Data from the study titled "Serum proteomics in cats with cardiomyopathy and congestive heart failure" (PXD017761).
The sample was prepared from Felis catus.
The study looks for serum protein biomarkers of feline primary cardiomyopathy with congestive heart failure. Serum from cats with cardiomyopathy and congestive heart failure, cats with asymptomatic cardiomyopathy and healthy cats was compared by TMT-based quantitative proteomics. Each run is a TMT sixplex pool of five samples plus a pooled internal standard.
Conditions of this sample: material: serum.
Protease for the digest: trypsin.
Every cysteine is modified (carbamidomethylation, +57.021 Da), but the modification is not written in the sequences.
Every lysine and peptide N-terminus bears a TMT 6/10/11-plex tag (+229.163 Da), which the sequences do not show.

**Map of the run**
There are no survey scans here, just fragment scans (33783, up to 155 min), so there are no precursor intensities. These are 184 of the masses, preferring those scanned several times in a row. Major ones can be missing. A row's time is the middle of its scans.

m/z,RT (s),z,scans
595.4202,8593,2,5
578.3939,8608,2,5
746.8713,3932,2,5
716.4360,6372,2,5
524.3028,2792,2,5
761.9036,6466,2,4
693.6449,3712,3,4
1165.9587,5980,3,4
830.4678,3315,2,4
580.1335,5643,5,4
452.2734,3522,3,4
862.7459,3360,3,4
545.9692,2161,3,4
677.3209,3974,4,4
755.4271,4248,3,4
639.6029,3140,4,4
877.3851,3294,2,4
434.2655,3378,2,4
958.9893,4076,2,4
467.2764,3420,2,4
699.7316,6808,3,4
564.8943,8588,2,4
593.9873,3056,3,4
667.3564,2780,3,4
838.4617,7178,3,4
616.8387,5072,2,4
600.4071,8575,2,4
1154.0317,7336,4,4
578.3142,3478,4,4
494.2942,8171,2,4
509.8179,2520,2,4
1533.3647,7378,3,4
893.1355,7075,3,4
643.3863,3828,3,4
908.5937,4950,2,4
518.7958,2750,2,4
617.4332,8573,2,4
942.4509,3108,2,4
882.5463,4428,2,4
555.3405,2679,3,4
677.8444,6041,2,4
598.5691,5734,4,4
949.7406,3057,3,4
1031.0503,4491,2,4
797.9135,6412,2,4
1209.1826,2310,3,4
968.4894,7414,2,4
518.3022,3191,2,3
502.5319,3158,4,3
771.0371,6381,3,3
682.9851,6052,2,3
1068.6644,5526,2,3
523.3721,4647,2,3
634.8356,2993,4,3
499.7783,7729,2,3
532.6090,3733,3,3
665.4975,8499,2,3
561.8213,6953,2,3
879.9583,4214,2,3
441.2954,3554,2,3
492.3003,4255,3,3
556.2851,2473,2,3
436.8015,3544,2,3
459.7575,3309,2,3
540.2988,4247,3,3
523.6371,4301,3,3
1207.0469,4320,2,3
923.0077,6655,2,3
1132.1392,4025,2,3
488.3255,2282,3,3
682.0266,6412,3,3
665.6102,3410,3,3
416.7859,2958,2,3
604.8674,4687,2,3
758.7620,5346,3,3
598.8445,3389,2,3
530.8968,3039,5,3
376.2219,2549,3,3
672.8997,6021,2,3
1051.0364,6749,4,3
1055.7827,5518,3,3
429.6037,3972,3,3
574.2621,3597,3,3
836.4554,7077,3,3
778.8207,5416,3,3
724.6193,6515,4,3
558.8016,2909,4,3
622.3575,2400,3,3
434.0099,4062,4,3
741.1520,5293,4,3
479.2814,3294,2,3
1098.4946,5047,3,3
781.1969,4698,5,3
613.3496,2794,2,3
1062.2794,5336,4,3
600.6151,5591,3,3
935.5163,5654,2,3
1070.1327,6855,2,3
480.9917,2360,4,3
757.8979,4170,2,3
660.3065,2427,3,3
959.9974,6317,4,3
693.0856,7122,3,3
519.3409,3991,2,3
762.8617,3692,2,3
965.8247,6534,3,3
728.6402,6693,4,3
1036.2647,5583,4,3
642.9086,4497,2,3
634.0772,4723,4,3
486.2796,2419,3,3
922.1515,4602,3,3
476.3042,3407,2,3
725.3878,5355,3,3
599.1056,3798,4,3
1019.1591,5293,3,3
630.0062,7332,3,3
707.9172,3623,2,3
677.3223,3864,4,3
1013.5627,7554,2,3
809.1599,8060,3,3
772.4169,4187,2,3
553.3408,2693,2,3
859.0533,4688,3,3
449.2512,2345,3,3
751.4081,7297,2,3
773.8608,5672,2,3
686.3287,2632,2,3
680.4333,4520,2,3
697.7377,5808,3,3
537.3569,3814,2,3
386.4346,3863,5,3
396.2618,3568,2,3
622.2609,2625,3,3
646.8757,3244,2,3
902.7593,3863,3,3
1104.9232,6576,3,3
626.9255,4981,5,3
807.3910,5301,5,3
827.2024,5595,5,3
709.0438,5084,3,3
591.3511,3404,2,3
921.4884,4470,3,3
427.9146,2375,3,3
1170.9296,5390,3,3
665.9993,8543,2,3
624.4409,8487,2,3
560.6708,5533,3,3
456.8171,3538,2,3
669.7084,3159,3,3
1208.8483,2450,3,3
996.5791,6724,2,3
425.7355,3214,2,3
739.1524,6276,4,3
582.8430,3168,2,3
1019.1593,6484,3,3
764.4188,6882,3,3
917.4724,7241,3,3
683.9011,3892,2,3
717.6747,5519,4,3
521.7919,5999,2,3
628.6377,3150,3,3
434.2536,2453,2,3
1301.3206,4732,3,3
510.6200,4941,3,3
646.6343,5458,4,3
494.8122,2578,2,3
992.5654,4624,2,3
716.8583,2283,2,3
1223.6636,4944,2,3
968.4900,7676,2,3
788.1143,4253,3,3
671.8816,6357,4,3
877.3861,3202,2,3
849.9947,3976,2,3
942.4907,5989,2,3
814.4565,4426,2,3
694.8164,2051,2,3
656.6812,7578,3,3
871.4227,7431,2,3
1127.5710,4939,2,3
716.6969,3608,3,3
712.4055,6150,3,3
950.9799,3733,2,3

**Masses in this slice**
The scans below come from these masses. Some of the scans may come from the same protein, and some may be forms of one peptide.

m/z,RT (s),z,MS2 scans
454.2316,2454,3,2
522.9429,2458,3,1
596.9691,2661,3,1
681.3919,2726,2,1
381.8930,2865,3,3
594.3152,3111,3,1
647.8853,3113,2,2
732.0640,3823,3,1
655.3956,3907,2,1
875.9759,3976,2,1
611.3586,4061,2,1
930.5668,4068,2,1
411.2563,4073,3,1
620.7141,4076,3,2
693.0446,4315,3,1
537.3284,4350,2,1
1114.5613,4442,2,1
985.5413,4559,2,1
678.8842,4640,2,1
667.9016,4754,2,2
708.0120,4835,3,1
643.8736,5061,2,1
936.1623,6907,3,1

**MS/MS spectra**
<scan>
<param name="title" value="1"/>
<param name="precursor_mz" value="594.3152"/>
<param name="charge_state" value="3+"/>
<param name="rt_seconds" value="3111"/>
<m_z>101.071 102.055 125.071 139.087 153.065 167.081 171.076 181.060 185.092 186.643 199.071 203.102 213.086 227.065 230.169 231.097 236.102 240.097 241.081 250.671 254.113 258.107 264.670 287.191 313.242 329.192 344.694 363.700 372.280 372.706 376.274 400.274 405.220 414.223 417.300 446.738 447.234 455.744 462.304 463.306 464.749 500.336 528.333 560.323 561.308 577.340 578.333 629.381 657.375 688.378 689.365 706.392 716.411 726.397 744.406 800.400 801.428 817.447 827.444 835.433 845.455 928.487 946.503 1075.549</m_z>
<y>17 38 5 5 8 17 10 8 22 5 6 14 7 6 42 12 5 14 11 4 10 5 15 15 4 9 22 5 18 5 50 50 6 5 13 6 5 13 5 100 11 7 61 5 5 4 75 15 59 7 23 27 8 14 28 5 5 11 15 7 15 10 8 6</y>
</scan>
Ions assigned: 376.274 [y1 +K], 463.306 [y2 +S], 578.333 [y3 +N(+0.98)], 706.392 [y4 +Q], 835.433 [y5 +E], 287.191 [b1 +G], 400.274 [b2 +I], 528.333 [b3 +Q], 657.375 [b4 +E], 744.406 [b5 +S], 845.455 [b6 +T], 946.503 [b7 +T], 1075.549 [b8 +E], 560.323 [y3-H2O], 561.308 [y3-NH3], 688.378 [y4-H2O], 689.365 [y4-NH3], 344.694 [y4-H2O++], 726.397 [b5-H2O], 827.444 [b6-H2O], 928.487 [b7-H2O], 372.280 [a2], 500.336 [a3], 629.381 [a4], 716.411 [a5], 185.092 [internal TT-H2O], 203.102 [internal TT], 213.086 [internal TE-H2O], 231.097 [internal TE], 240.097 [internal QE-H2O], 258.107 [internal QE], 101.071 [imm. Q], 102.055 [imm. E], 230.169 [intact tag]
Candidate sequences:
* GIQESTTEQN(+0.98)SK, probability 99%
Protein: Ig kappa chain (A0A291NGZ9)

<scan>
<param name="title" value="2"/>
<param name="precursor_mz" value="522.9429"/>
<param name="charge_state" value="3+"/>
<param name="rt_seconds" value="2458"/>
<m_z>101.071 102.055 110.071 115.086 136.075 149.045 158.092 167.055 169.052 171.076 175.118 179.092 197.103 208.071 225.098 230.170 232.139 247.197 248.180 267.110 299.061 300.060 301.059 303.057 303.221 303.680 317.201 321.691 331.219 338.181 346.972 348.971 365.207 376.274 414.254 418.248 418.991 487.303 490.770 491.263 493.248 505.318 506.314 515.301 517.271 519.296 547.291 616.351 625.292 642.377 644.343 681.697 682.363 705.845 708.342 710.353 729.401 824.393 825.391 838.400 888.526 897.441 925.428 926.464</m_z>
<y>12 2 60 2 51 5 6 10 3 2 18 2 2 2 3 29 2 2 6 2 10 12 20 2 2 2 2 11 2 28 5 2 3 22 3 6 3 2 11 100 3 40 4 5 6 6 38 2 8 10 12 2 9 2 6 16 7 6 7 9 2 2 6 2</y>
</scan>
Ions assigned: 376.274 [y1 +K], 505.318 [y2 +E], 642.377 [y3 +H], 321.691 [y3++], 729.401 [y4 +S], 365.207 [y4++], 317.201 [b1 +S], 418.248 [b2 +T], 547.291 [b3 +E], 710.353 [b4 +Y], 838.400 [b5 +Q], 487.303 [y2-H2O], 519.296 [a3], 517.271 [precursor-NH3+++], 197.103 [internal SH-CO], 225.098 [internal SH], 267.110 [internal HE], 101.071 [imm. Q], 102.055 [imm. E], 110.071 [imm. H], 136.075 [imm. Y], 230.170 [intact tag]
Candidate sequences:
* STEYQSHEK, probability 99%
Protein: Ig kappa chain (A0A291NGZ9)

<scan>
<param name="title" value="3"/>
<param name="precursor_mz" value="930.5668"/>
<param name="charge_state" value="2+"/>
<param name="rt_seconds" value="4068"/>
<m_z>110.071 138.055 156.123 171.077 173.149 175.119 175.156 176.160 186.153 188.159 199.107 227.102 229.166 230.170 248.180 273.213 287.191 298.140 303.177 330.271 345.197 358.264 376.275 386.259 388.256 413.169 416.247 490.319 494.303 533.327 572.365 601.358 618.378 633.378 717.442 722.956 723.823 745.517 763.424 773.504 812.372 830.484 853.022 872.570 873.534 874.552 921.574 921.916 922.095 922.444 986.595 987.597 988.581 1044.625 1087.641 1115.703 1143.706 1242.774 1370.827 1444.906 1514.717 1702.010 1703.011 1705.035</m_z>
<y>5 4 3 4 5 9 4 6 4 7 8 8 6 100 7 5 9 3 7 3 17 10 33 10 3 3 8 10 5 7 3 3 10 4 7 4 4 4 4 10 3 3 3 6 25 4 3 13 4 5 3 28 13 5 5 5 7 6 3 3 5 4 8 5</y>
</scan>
Ions assigned: 376.275 [y1 +K], 490.319 [y2 +N], 618.378 [y3 +Q], 717.442 [y4 +V], 873.534 [y6 +GV], 988.581 [y7 +D], 1087.641 [y8 +V], 1444.906 [y9 +K], 722.956 [y9++], 416.247 [b1 +W], 773.504 [b2 +K], 872.570 [b3 +V], 987.597 [b4 +D], 1044.625 [b5 +G], 1143.706 [b6 +V], 1242.774 [b7 +V], 1370.827 [b8 +Q], 358.264 [y1-H2O], 601.358 [y3-NH3], 388.256 [a1], 745.517 [a2], 1115.703 [a6], 921.574 [precursor-H2O++], 572.365 [internal KVD], 230.170 [intact tag]
Candidate sequences:
* WKVDGVVQNK, probability 99%
Protein: Ig kappa chain (A0A291NGZ9)

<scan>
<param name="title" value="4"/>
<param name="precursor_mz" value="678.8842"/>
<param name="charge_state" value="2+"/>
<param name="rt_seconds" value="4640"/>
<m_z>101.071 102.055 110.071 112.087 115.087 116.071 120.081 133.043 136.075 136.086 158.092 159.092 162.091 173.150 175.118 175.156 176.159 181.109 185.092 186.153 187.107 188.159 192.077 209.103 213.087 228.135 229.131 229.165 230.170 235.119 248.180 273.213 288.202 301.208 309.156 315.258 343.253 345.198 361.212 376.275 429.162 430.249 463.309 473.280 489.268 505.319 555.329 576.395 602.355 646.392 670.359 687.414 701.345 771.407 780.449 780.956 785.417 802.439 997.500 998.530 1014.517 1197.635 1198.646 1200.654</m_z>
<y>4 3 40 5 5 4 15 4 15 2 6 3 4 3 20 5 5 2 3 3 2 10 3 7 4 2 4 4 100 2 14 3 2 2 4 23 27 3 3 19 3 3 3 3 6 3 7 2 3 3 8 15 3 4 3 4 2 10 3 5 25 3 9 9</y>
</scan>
Ions assigned: 175.118 [y1 +R], 473.280 [y5], 687.414 [y7 +TL], 802.439 [y8 +D], 1014.517 [y10 +PD], 343.253 [b1 +L], 555.329 [b3 +PD], 670.359 [b4 +D], 771.407 [b5 +T], 998.530 [b8 +LGG], 158.092 [y1-NH3], 229.131 [y2-NH3], 785.417 [y8-NH3], 997.500 [y10-NH3], 315.258 [a1], 228.135 [internal LGG], 429.162 [internal PDDT], 112.087 [imm. R-NH3], 230.170 [intact tag]
Candidate sequences:
* LPDDTLGGLAR, probability 99%
Protein: LRRCT domain-containing protein (LRG1, A0ABI8ARC5)

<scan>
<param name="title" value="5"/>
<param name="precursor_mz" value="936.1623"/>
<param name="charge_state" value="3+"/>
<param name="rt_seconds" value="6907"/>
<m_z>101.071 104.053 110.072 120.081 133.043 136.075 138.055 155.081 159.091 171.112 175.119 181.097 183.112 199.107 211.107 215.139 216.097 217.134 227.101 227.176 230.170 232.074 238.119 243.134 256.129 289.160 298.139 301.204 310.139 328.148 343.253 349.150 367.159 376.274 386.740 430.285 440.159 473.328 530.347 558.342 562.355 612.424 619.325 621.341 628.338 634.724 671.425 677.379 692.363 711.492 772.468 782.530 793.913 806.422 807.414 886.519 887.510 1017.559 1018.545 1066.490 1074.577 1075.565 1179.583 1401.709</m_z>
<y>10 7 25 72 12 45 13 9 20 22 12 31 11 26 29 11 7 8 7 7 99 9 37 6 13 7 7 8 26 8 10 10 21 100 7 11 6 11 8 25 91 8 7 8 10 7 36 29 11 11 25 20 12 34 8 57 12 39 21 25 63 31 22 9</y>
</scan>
Ions assigned: 376.274 [y1 +K], 562.355 [y2 +W], 677.379 [y3 +D], 806.422 [y4 +E], 1066.490 [y6 +EM], 1179.583 [y7 +I], 343.253 [b1 +I], 430.285 [b2 +S], 558.342 [b3 +Q], 671.425 [b4 +L], 772.468 [b5 +T], 886.519 [b6 +N], 1017.559 [b7 +M], 1074.577 [b8 +G], 1401.709 [b11 +PTE], 530.347 [a3], 155.081 [internal GP], 171.112 [internal PT-CO], 181.097 [internal PT-H2O], 199.107 [internal PT], 215.139 [internal LT], 216.097 [internal SQ], 227.176 [internal LL], 238.119 [internal GPT-H2O], 243.134 [internal EL], 256.129 [internal GPT], 310.139 [internal PTE-H2O], 328.148 [internal PTE], 101.071 [imm. Q], 104.053 [imm. M], 159.091 [imm. W], 230.170 [intact tag]
Candidate sequences:
* ISQLTNMGPTELLIEMEDWK, probability 99%
Protein: Fibrinogen beta chain (FGB, A0ABI7Z0Z5)

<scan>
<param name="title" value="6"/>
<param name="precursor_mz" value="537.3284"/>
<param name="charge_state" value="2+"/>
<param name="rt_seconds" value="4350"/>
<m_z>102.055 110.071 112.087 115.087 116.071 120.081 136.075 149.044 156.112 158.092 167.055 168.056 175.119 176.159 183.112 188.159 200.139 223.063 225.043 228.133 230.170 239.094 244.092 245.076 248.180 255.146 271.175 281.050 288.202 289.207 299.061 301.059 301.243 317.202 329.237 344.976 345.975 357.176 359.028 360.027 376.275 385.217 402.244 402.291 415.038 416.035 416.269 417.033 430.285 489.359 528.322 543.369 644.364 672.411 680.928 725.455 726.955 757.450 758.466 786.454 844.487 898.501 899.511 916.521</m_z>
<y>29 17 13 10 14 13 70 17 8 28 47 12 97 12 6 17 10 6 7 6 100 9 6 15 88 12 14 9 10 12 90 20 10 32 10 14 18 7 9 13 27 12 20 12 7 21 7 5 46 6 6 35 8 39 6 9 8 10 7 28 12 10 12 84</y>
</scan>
Ions assigned: 175.119 [y1 +R], 288.202 [y2 +L], 402.244 [y3 +N], 757.450 [y6 +ILE], 317.202 [b1 +S], 430.285 [b2 +I], 543.369 [b3 +L], 672.411 [b4 +E], 786.454 [b5 +N], 158.092 [y1-NH3], 271.175 [y2-NH3], 385.217 [y3-NH3], 289.207 [a1], 402.291 [a2], 528.322 [precursor-H2O++], 357.176 [internal LEN], 102.055 [imm. E], 112.087 [imm. R-NH3], 230.170 [intact tag]
Candidate sequences:
* SILENLR, probability 99%
Protein: Fibrinogen beta chain (FGB, A0ABI7Z0Z5)

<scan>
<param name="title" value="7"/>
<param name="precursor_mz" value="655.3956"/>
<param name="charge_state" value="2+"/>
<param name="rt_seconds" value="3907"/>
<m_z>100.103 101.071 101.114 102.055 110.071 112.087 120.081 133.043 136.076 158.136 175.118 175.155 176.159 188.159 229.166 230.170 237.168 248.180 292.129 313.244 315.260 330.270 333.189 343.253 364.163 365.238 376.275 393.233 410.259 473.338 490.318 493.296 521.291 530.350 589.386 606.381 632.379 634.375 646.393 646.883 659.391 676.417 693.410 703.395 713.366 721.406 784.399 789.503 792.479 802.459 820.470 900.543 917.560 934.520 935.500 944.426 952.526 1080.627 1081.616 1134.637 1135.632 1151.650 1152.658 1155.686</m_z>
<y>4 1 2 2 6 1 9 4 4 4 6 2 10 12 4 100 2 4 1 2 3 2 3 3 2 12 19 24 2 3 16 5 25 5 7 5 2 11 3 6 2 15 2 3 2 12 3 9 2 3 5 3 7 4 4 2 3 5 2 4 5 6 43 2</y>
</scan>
Ions assigned: 376.275 [y1 +K], 490.318 [y2 +N], 589.386 [y3 +V], 676.417 [y4 +S], 789.503 [y5 +L], 917.560 [y6 +Q], 393.233 [b1 +Y], 521.291 [b2 +Q], 634.375 [b3 +L], 721.406 [b4 +S], 820.470 [b5 +V], 934.520 [b6 +N], 659.391 [y4-NH3], 703.395 [b4-H2O], 802.459 [b5-H2O], 365.238 [a1], 493.296 [a2], 606.381 [a3], 693.410 [a4], 792.479 [a5], 646.393 [precursor-H2O++], 646.883 [precursor-NH3++], 101.071 [imm. Q], 136.076 [imm. Y], 230.170 [intact tag]
Candidate sequences:
* YQLSVNK, probability 99%
Protein: Fibrinogen beta chain (FGB, A0ABI7Z0Z5)

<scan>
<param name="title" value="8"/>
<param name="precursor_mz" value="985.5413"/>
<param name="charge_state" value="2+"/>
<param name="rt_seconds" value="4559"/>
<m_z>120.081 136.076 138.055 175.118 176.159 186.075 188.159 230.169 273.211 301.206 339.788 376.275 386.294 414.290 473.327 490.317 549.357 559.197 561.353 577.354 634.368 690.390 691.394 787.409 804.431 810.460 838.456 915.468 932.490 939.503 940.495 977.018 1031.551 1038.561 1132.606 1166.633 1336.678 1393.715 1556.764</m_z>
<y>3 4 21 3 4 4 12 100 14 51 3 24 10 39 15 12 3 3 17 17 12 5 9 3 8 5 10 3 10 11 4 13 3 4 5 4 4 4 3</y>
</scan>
Ions assigned: 376.275 [y1 +K], 490.317 [y2 +N], 561.353 [y3 +A], 690.390 [y4 +E], 804.431 [y5 +N], 932.490 [y6 +Q], 1031.551 [y7 +V], 1132.606 [y8 +T], 1336.678 [y10 +GF], 1393.715 [y11 +G], 1556.764 [y12 +Y], 301.206 [b1 +A], 414.290 [b2 +L], 577.354 [b3 +Y], 634.368 [b4 +G], 691.394 [b5 +G], 838.456 [b6 +F], 939.503 [b7 +T], 1038.561 [b8 +V], 1166.633 [b9 +Q], 787.409 [y5-NH3], 915.468 [y6-NH3], 273.211 [a1], 386.294 [a2], 549.357 [a3], 810.460 [a6], 977.018 [precursor-NH3++], 120.081 [imm. F], 136.076 [imm. Y], 230.169 [intact tag]
Candidate sequences:
* ALYGGFTVQNEANK, probability 99%
Protein: Fibrinogen beta chain (FGB, A0ABI7Z0Z5)

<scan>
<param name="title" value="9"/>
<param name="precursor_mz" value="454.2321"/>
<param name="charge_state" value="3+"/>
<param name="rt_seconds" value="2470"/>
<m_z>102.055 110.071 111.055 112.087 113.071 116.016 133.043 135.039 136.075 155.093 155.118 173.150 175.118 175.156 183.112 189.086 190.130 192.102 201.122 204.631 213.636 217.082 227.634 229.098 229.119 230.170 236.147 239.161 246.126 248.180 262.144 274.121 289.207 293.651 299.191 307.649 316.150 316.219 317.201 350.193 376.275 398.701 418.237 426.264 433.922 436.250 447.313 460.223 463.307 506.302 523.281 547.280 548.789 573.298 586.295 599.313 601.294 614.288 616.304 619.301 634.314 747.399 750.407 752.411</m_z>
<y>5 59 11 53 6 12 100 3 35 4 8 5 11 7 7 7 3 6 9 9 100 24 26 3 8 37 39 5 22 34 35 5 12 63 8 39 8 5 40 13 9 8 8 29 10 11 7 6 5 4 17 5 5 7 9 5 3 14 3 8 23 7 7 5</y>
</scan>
Ions assigned: nothing assigned
Candidate sequences: none found

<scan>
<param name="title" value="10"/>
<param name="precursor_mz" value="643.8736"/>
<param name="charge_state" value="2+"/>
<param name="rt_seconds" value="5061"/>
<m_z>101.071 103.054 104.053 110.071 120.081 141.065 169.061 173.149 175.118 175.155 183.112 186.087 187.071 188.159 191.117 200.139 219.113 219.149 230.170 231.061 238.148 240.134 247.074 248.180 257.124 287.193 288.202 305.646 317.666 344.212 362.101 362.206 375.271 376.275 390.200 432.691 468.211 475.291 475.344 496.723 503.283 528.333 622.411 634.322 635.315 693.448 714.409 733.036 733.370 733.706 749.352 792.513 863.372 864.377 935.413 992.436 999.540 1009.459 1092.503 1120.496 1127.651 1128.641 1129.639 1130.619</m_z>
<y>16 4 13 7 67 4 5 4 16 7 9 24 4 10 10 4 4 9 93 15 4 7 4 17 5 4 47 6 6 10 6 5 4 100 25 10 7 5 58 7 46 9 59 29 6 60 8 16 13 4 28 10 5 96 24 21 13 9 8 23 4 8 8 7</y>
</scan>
Ions assigned: nothing assigned
Candidate sequences: unassigned

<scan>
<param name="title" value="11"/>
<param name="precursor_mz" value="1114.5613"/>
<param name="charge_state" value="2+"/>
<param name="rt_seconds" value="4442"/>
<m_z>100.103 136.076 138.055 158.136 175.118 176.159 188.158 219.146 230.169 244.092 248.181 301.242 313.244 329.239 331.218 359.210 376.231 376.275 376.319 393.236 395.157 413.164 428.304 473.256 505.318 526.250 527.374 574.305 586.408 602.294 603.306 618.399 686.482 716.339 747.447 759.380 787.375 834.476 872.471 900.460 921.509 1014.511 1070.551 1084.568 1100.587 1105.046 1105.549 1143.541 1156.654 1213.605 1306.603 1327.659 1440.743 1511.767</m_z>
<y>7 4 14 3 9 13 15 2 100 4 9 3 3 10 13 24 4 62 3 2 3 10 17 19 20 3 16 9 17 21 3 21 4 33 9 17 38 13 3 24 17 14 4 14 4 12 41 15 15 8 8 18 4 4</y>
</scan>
Ions assigned: 376.275 [y1 +K], 505.318 [y2 +E], 618.399 [y3 +L], 747.447 [y4 +E], 834.476 [y5 +S], 921.509 [y6 +S], 1084.568 [y7 +Y], 1213.605 [y8 +E], 1327.659 [y9 +N], 1440.743 [y10 +I], 1511.767 [y11 +A], 359.210 [b1 +E], 473.256 [b2 +N], 602.294 [b3 +E], 716.339 [b4 +N], 787.375 [b5 +A], 900.460 [b6 +I], 1014.511 [b7 +N], 1143.541 [b8 +E], 1306.603 [b9 +Y], 331.218 [a1], 574.305 [a3], 759.380 [a5], 872.471 [a6], 1105.046 [precursor-H2O++], 1105.549 [precursor-NH3++], 244.092 [internal NE], 136.076 [imm. Y], 230.169 [intact tag]
Candidate sequences:
* ENENAINEYSSELEK with an M+1 precursor, probability 99%
Protein: Fibrinogen beta chain (FGB, A0ABI7Z0Z5)

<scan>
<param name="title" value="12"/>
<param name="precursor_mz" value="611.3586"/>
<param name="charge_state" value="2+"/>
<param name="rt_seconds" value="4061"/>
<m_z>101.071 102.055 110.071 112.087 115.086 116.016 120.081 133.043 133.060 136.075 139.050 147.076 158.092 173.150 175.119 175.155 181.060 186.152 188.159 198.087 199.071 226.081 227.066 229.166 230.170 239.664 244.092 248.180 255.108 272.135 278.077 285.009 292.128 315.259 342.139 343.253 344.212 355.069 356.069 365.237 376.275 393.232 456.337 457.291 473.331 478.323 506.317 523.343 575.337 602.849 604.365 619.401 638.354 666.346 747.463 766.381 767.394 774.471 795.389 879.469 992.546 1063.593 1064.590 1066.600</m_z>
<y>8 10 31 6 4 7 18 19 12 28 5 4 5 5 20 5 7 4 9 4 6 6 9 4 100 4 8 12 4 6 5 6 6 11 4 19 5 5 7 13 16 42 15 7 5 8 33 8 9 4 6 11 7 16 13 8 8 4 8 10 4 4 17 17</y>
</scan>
Ions assigned: 175.119 [y1 +R], 766.381 [y6], 879.469 [y7 +I], 343.253 [b1 +L], 456.337 [b2 +I], 619.401 [b3 +Y], 747.463 [b4 +Q], 158.092 [y1-NH3], 272.135 [y2-NH3], 315.259 [a1], 602.849 [precursor-NH3++], 101.071 [imm. Q], 112.087 [imm. R-NH3], 136.075 [imm. Y], 230.170 [intact tag]
Candidate sequences:
* LIYQVSNR, probability 99%
Protein: a variant or close relative of Ig kappa chain (A0A291NGZ9)

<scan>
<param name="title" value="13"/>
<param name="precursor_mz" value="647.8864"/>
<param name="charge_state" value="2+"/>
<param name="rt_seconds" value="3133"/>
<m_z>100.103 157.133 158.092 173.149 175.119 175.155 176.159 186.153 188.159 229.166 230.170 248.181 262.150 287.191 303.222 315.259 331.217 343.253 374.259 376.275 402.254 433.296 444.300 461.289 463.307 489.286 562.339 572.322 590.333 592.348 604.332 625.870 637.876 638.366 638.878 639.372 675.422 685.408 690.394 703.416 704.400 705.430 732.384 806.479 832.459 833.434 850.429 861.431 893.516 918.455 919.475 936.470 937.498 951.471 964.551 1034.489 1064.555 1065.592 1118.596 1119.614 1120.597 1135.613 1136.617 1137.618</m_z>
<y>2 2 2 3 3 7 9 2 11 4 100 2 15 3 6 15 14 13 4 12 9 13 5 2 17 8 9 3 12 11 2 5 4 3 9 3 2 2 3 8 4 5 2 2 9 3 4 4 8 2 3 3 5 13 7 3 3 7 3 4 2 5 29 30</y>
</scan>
Ions assigned: 376.275 [y1 +K], 463.307 [y2 +S], 592.348 [y3 +E], 705.430 [y4 +I], 806.479 [y5 +T], 893.516 [y6 +S], 964.551 [y7 +A], 331.217 [b1 +T], 402.254 [b2 +A], 489.286 [b3 +S], 590.333 [b4 +T], 703.416 [b5 +I], 832.459 [b6 +E], 572.322 [b4-H2O], 685.408 [b5-H2O], 303.222 [a1], 374.259 [a2], 461.289 [a3], 675.422 [a5], 638.878 [precursor-H2O++], 639.372 [precursor-NH3++], 230.170 [intact tag]
Candidate sequences:
* TASTIESK, probability 99%
Protein: IgG constant region (A0A291NHE9)
Probable second peptide in the scan: ITCQEGK (2+), giving 433.296 [y2], 444.300 [b2], 562.339 [y3], 604.332 [b3], 690.394 [y4], 732.384 [b4], 850.429 [y5], 861.431 [b5], 918.455 [b6], 951.471 [y6]

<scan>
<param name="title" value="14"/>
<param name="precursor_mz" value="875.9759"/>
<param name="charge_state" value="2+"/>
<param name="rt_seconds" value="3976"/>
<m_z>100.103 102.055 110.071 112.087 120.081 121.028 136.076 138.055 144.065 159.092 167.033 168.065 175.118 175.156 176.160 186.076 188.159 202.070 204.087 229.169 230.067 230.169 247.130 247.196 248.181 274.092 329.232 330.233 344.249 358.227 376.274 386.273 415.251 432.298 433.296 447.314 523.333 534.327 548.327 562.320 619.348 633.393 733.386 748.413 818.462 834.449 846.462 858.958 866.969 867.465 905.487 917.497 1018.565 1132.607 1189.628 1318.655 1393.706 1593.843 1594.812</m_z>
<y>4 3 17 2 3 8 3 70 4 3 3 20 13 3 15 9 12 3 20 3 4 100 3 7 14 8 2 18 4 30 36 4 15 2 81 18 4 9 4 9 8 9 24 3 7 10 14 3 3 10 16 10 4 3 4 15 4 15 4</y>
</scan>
Ions assigned: 376.274 [y1 +K], 433.296 [y2 +G], 548.327 [y3 +D], 834.449 [y6 +TNA], 905.487 [y7 +A], 1189.628 [y10 +GNI], 1393.706 [y12 +GF], 358.227 [b1 +Q], 415.251 [b2 +G], 562.320 [b3 +F], 619.348 [b4 +G], 733.386 [b5 +N], 846.462 [b6 +I], 917.497 [b7 +A], 1018.565 [b8 +T], 1132.607 [b9 +N], 1318.655 [b11 +AD], 330.233 [a1], 534.327 [a3], 866.969 [precursor-H2O++], 867.465 [precursor-NH3++], 120.081 [imm. F], 230.169 [intact tag]
Candidate sequences:
* QGFGNIATNADGK, probability 99%
Protein: Fibrinogen beta chain (FGB, A0ABI7Z0Z5)

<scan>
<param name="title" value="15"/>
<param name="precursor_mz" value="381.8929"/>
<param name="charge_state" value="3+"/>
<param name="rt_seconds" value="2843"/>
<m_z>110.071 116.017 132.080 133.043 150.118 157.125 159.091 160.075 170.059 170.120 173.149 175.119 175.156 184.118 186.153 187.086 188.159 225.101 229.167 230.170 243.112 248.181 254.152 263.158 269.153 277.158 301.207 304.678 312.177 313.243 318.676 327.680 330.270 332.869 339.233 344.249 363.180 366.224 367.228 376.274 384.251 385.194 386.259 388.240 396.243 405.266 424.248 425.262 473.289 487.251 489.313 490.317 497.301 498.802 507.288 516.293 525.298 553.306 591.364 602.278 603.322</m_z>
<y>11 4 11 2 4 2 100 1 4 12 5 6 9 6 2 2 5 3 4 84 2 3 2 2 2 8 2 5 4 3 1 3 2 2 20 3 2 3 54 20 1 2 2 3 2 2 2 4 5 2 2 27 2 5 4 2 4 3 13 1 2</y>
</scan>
Ions assigned: 175.119 [y1 +R], 312.177 [y2 +H], 425.262 [y3 +L], 301.207 [b1 +A], 388.240 [b2 +S], 516.293 [b3 +Q], 603.322 [b4 +S], 304.678 [y5-NH3++], 110.071 [imm. H], 230.170 [intact tag]
Candidate sequences:
* ASQSLLHR with an M+3 precursor, probability 55%
* something else, probability 45%
Protein: a variant or close relative of Ig kappa chain (A0A291NGZ9), if the peptide is right

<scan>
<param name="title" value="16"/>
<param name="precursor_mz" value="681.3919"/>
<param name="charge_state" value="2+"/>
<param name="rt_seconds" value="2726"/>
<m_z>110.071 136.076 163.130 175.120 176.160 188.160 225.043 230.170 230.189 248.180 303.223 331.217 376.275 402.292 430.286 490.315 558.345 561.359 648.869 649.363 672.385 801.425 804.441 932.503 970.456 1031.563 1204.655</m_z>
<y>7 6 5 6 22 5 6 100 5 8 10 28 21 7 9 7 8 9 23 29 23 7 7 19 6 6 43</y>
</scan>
Compared with scan 8, the neutral mass is about 608.30 Da lighter. Shared peaks include that scan's y1, y2, y3, y5, y6 and y7. Shifted by that mass: that scan's b9 to 558.345 (b3 here).
Ions assigned: 376.275 [y1 +K], 490.315 [y2 +N], 561.359 [y3 +A], 804.441 [y5 +NE], 932.503 [y6 +Q], 1031.563 [y7 +V], 331.217 [b1 +T], 430.286 [b2 +V], 558.345 [b3 +Q], 672.385 [b4 +N], 801.425 [b5 +E], 303.223 [a1], 402.292 [a2], 230.170 [intact tag]
Candidate sequences:
* TVQNEANK, probability 99%
Protein: Fibrinogen beta chain (FGB, A0ABI7Z0Z5)

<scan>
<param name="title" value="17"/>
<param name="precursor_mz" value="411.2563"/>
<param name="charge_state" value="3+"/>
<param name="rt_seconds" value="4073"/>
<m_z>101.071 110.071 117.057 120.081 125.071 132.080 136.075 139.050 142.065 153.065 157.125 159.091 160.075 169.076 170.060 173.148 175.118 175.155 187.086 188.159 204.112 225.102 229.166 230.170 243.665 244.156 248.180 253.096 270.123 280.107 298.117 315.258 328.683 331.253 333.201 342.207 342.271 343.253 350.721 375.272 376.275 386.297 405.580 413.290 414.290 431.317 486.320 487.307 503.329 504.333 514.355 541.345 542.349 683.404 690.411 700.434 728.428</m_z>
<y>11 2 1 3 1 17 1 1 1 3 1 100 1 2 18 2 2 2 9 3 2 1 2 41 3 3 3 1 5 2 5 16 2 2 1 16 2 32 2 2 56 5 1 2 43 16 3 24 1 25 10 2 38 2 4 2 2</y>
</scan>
Ions assigned: 376.275 [y1 +K], 504.333 [y2 +Q], 343.253 [b1 +L], 414.290 [b2 +A], 542.349 [b4 +GA], 486.320 [y2-H2O], 487.307 [y2-NH3], 244.156 [y2-NH3++], 315.258 [a1], 386.297 [a2], 514.355 [a4], 101.071 [imm. Q], 230.170 [intact tag]
Candidate sequences:
* LAGAGGAQK with an M+1 precursor, probability 25%
* LAGAGGQAK with an M+1 precursor, probability 20%
* IAELAEK, probability 5%
* something else, probability 50%

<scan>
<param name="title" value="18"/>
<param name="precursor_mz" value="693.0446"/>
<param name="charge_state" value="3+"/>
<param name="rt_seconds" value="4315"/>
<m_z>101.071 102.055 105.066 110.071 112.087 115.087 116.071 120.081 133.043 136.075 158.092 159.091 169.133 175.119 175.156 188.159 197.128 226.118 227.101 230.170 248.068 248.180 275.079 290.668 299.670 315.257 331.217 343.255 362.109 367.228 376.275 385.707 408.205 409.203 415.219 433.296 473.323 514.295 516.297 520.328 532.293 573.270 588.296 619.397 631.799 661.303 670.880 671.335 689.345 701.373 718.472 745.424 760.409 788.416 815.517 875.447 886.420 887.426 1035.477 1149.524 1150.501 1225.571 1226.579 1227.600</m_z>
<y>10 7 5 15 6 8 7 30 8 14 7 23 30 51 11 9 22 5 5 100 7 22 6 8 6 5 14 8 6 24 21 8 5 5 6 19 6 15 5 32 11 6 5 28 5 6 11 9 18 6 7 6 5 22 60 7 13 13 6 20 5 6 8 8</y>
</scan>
Ions assigned: 376.275 [y1 +K], 433.296 [y2 +G], 520.328 [y3 +S], 619.397 [y4 +V], 815.517 [y6 +PV], 331.217 [b1 +T], 588.296 [b3 +PC], 689.345 [b4 +T], 788.416 [b5 +V], 875.447 [b6 +S], 1035.477 [b7 +C], 1149.524 [b8 +N], 671.335 [b4-H2O], 133.043 [imm. C(cam)], 230.170 [intact tag]
Candidate sequences:
* TPCTVSCNIPVVSGK, probability 99%
Protein: Fibrinogen beta chain (FGB, A0ABI7Z0Z5)

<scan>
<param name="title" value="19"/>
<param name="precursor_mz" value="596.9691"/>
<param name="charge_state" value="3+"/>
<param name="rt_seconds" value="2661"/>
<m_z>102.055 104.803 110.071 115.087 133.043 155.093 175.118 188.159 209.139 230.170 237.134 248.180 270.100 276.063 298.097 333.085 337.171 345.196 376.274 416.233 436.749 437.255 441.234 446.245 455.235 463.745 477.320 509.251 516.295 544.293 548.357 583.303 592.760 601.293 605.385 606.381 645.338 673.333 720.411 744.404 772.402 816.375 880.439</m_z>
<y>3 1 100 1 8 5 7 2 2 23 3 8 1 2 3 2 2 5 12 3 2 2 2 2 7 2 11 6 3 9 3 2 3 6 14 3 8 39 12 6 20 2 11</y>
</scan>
Ions assigned: 376.274 [y1 +K], 477.320 [y2 +T], 548.357 [y3 +A], 605.385 [y4 +G], 720.411 [y5 +D], 880.439 [y6 +C], 509.251 [y7++ +H], 345.196 [b1 +D], 416.233 [b2 +A], 544.293 [b3 +Q], 673.333 [b4 +E], 772.402 [b5 +V], 455.235 [b6++ +H], 592.760 [b8++ +CD], 516.295 [a3], 645.338 [a4], 744.404 [a5], 209.139 [internal VH-CO], 237.134 [internal VH], 270.100 [internal HC-CO], 276.063 [internal CD], 298.097 [internal HC], 333.085 [internal CDG], 102.055 [imm. E], 110.071 [imm. H], 133.043 [imm. C(cam)], 230.170 [intact tag]
Candidate sequences:
* DAQEVHCDGATK, probability 99%
Protein: Biotinidase (BTD, A0ABI7ZYL9)

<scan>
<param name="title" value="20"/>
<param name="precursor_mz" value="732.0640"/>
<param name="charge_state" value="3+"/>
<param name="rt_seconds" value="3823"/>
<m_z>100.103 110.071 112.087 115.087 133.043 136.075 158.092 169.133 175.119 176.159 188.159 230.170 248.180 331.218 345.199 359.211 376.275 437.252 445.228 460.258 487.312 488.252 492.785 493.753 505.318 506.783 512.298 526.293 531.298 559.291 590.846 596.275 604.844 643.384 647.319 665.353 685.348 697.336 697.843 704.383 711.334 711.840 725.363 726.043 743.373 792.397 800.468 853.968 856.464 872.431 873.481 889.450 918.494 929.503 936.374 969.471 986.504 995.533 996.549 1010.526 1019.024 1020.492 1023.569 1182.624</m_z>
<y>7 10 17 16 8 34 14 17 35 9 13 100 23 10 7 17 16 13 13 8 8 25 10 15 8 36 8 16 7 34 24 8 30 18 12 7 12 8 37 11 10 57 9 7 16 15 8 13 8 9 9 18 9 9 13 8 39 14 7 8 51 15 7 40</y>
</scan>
Ions assigned: 175.119 [y1 +R], 596.275 [y6], 792.397 [y8 +PV], 889.450 [y9 +P], 445.228 [y9++], 986.504 [y10 +P], 493.753 [y10++], 1182.624 [y12 +PV], 853.968 [y17++], 918.494 [y18++ +E], 359.211 [b1 +E], 488.252 [b2 +E], 559.291 [b3 +A], 743.373 [b5 +PS], 856.464 [b6 +L], 506.783 [b7++ +R], 604.844 [b9++ +PV], 1010.526 [b18++], 158.092 [y1-NH3], 872.431 [y9-NH3], 969.471 [y10-NH3], 725.363 [b5-H2O], 995.533 [b7-NH3], 331.218 [a1], 460.258 [a2], 531.298 [a3], 112.087 [imm. R-NH3], 136.075 [imm. Y], 230.170 [intact tag]
Candidate sequences:
* EEAPSLRPVPPPVSGGGYR, probability 99%
Protein: Fibrinogen beta chain (FGB, A0ABI7Z0Z5)

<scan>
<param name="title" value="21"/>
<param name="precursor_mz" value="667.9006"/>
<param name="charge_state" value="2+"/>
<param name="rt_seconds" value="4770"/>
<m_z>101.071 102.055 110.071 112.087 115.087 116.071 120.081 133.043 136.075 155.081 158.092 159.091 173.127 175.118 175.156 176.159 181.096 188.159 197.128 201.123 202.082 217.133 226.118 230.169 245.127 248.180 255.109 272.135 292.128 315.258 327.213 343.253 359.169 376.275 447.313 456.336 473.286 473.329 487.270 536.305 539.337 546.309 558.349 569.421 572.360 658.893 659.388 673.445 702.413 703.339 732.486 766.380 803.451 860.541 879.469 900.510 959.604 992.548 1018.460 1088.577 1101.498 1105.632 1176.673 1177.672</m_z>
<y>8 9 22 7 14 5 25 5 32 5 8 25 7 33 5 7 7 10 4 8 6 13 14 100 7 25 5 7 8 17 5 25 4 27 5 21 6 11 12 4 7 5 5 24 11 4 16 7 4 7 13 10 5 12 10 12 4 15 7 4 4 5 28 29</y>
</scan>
Relative to scan 12, this peptide measures about 113.08 Da heavier. The peaks in common include scan 12's b1, b2, y1, y6 and y7. Shifted by that mass: that scan's b3 to 732.486 (b4 here), b4 to 860.541 (b5 here).
Ions assigned: 175.118 [y1 +R], 766.380 [y6], 879.469 [y7 +I], 992.548 [y8 +L], 343.253 [b1 +L], 456.336 [b2 +L], 569.421 [b3 +I], 732.486 [b4 +Y], 860.541 [b5 +Q], 959.604 [b6 +V], 158.092 [y1-NH3], 272.135 [y2-NH3], 359.169 [y3-NH3], 315.258 [a1], 658.893 [precursor-H2O++], 659.388 [precursor-NH3++], 101.071 [imm. Q], 112.087 [imm. R-NH3], 136.075 [imm. Y], 230.169 [intact tag]
Candidate sequences:
* LLIYQVSNR, probability 99%
Protein: a variant or close relative of Ig kappa chain (A0A291NGZ9)

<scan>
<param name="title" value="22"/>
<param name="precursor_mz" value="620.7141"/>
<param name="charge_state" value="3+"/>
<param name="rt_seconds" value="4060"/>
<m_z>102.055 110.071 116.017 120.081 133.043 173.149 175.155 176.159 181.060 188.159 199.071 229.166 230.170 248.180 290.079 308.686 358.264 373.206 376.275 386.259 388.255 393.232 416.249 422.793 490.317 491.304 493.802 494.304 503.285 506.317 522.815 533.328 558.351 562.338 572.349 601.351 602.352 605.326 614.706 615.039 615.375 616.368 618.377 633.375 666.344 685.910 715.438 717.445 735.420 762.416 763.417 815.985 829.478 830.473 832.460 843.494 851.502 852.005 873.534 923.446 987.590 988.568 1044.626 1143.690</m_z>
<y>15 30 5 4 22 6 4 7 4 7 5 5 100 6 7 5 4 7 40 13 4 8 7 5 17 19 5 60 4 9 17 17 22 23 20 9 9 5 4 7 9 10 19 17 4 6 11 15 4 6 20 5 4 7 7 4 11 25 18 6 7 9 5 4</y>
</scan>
The same neutral mass as scan 3, at another charge and at about the same time. Shared peaks include scan 3's b5, b6, y1, y2, y3, y4, y6 and y7.
Ions assigned: 376.275 [y1 +K], 490.317 [y2 +N], 618.377 [y3 +Q], 717.445 [y4 +V], 873.534 [y6 +GV], 988.568 [y7 +D], 416.249 [b1 +W], 494.304 [b4++ +KVD], 1044.626 [b5 +G], 522.815 [b5++], 1143.690 [b6 +V], 572.349 [b6++], 685.910 [b8++ +VQ], 358.264 [y1-H2O], 601.351 [y3-NH3], 388.255 [a1], 614.706 [precursor-H2O+++], 615.039 [precursor-NH3+++], 230.170 [intact tag], 615.375 [precursor-NH3+++ isotope]
Candidate sequences:
* WKVDGVVQNK, probability 99%
Protein: Ig kappa chain (A0A291NGZ9)

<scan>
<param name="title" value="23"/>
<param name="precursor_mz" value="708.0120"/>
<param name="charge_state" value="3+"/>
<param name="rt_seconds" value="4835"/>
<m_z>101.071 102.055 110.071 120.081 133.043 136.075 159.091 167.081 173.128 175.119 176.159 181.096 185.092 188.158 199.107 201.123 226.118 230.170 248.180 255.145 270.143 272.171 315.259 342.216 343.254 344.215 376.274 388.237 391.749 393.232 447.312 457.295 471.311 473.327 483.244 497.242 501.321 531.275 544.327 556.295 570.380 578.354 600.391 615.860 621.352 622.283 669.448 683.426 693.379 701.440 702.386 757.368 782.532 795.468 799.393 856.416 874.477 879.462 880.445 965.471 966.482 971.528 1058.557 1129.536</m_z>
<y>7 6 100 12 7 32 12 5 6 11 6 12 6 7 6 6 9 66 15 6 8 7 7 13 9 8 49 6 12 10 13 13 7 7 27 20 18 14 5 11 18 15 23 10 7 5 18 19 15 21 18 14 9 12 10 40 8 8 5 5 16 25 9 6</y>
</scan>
Ions assigned: 376.274 [y1 +K], 447.312 [y2 +A], 578.354 [y3 +M], 693.379 [y4 +D], 879.462 [y5 +W], 966.482 [y6 +S], 393.232 [b1 +Y], 556.295 [b2 +Y], 799.393 [b4 +WG], 856.416 [b5 +G], 497.242 [b6++ +H], 622.283 [b8++ +YS], 110.071 [imm. H], 136.075 [imm. Y], 159.091 [imm. W], 230.170 [intact tag]
Candidate sequences:
* YYWGGHYSWDMAK, probability 99%
Protein: Fibrinogen beta chain (FGB, A0ABI7Z0Z5)

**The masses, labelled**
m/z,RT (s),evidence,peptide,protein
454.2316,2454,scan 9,unlabelled,-
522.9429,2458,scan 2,STEYQSHEK,Ig kappa chain (A0A291NGZ9)
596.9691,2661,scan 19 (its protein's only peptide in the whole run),DAQEVHCDGATK,BTD (rests on one peptide)
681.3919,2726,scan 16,TVQNEANK,FGB
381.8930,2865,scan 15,ASQSLLHR with an M+3 precursor (uncertain),"a variant or close relative of Ig kappa chain (A0A291NGZ9), if the peptide is right"
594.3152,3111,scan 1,GIQESTTEQN(+0.98)SK,Ig kappa chain (A0A291NGZ9)
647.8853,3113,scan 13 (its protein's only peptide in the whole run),TASTIESK,IgG constant region (A0A291NHE9) (rests on one peptide)
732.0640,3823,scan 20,EEAPSLRPVPPPVSGGGYR,FGB
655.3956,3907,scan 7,YQLSVNK,FGB
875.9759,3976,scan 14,QGFGNIATNADGK,FGB
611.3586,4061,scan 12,LIYQVSNR,a variant or close relative of Ig kappa chain (A0A291NGZ9)
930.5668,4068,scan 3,WKVDGVVQNK,Ig kappa chain (A0A291NGZ9)
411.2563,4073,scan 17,LAGAGGAQK with an M+1 precursor (only a guess),-
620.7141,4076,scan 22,WKVDGVVQNK,Ig kappa chain (A0A291NGZ9)
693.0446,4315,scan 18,TPCTVSCNIPVVSGK,FGB
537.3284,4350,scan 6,SILENLR,FGB
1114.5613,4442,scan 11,ENENAINEYSSELEK with an M+1 precursor,FGB
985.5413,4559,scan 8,ALYGGFTVQNEANK,FGB
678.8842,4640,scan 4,LPDDTLGGLAR,LRG1
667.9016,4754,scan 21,LLIYQVSNR,a variant or close relative of Ig kappa chain (A0A291NGZ9)
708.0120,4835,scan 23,YYWGGHYSWDMAK,FGB
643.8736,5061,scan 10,unlabelled,-
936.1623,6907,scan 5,ISQLTNMGPTELLIEMEDWK,FGB

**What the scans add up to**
- Scans 1, 2, 3, 12, 21 and 22: 5 peptides of Ig kappa chain (A0A291NGZ9) or of its close relatives. Scan 15 may belong here too.
- Scans 5, 6, 7, 8, 11, 14, 16, 18, 20 and 23: 10 peptides of Fibrinogen beta chain (FGB, A0ABI7Z0Z5). These scans cover residues 94-112, 204-218, 240-246, 265-279, 341-353, 369-388, 394-414 and 486-498 of its 531 residues.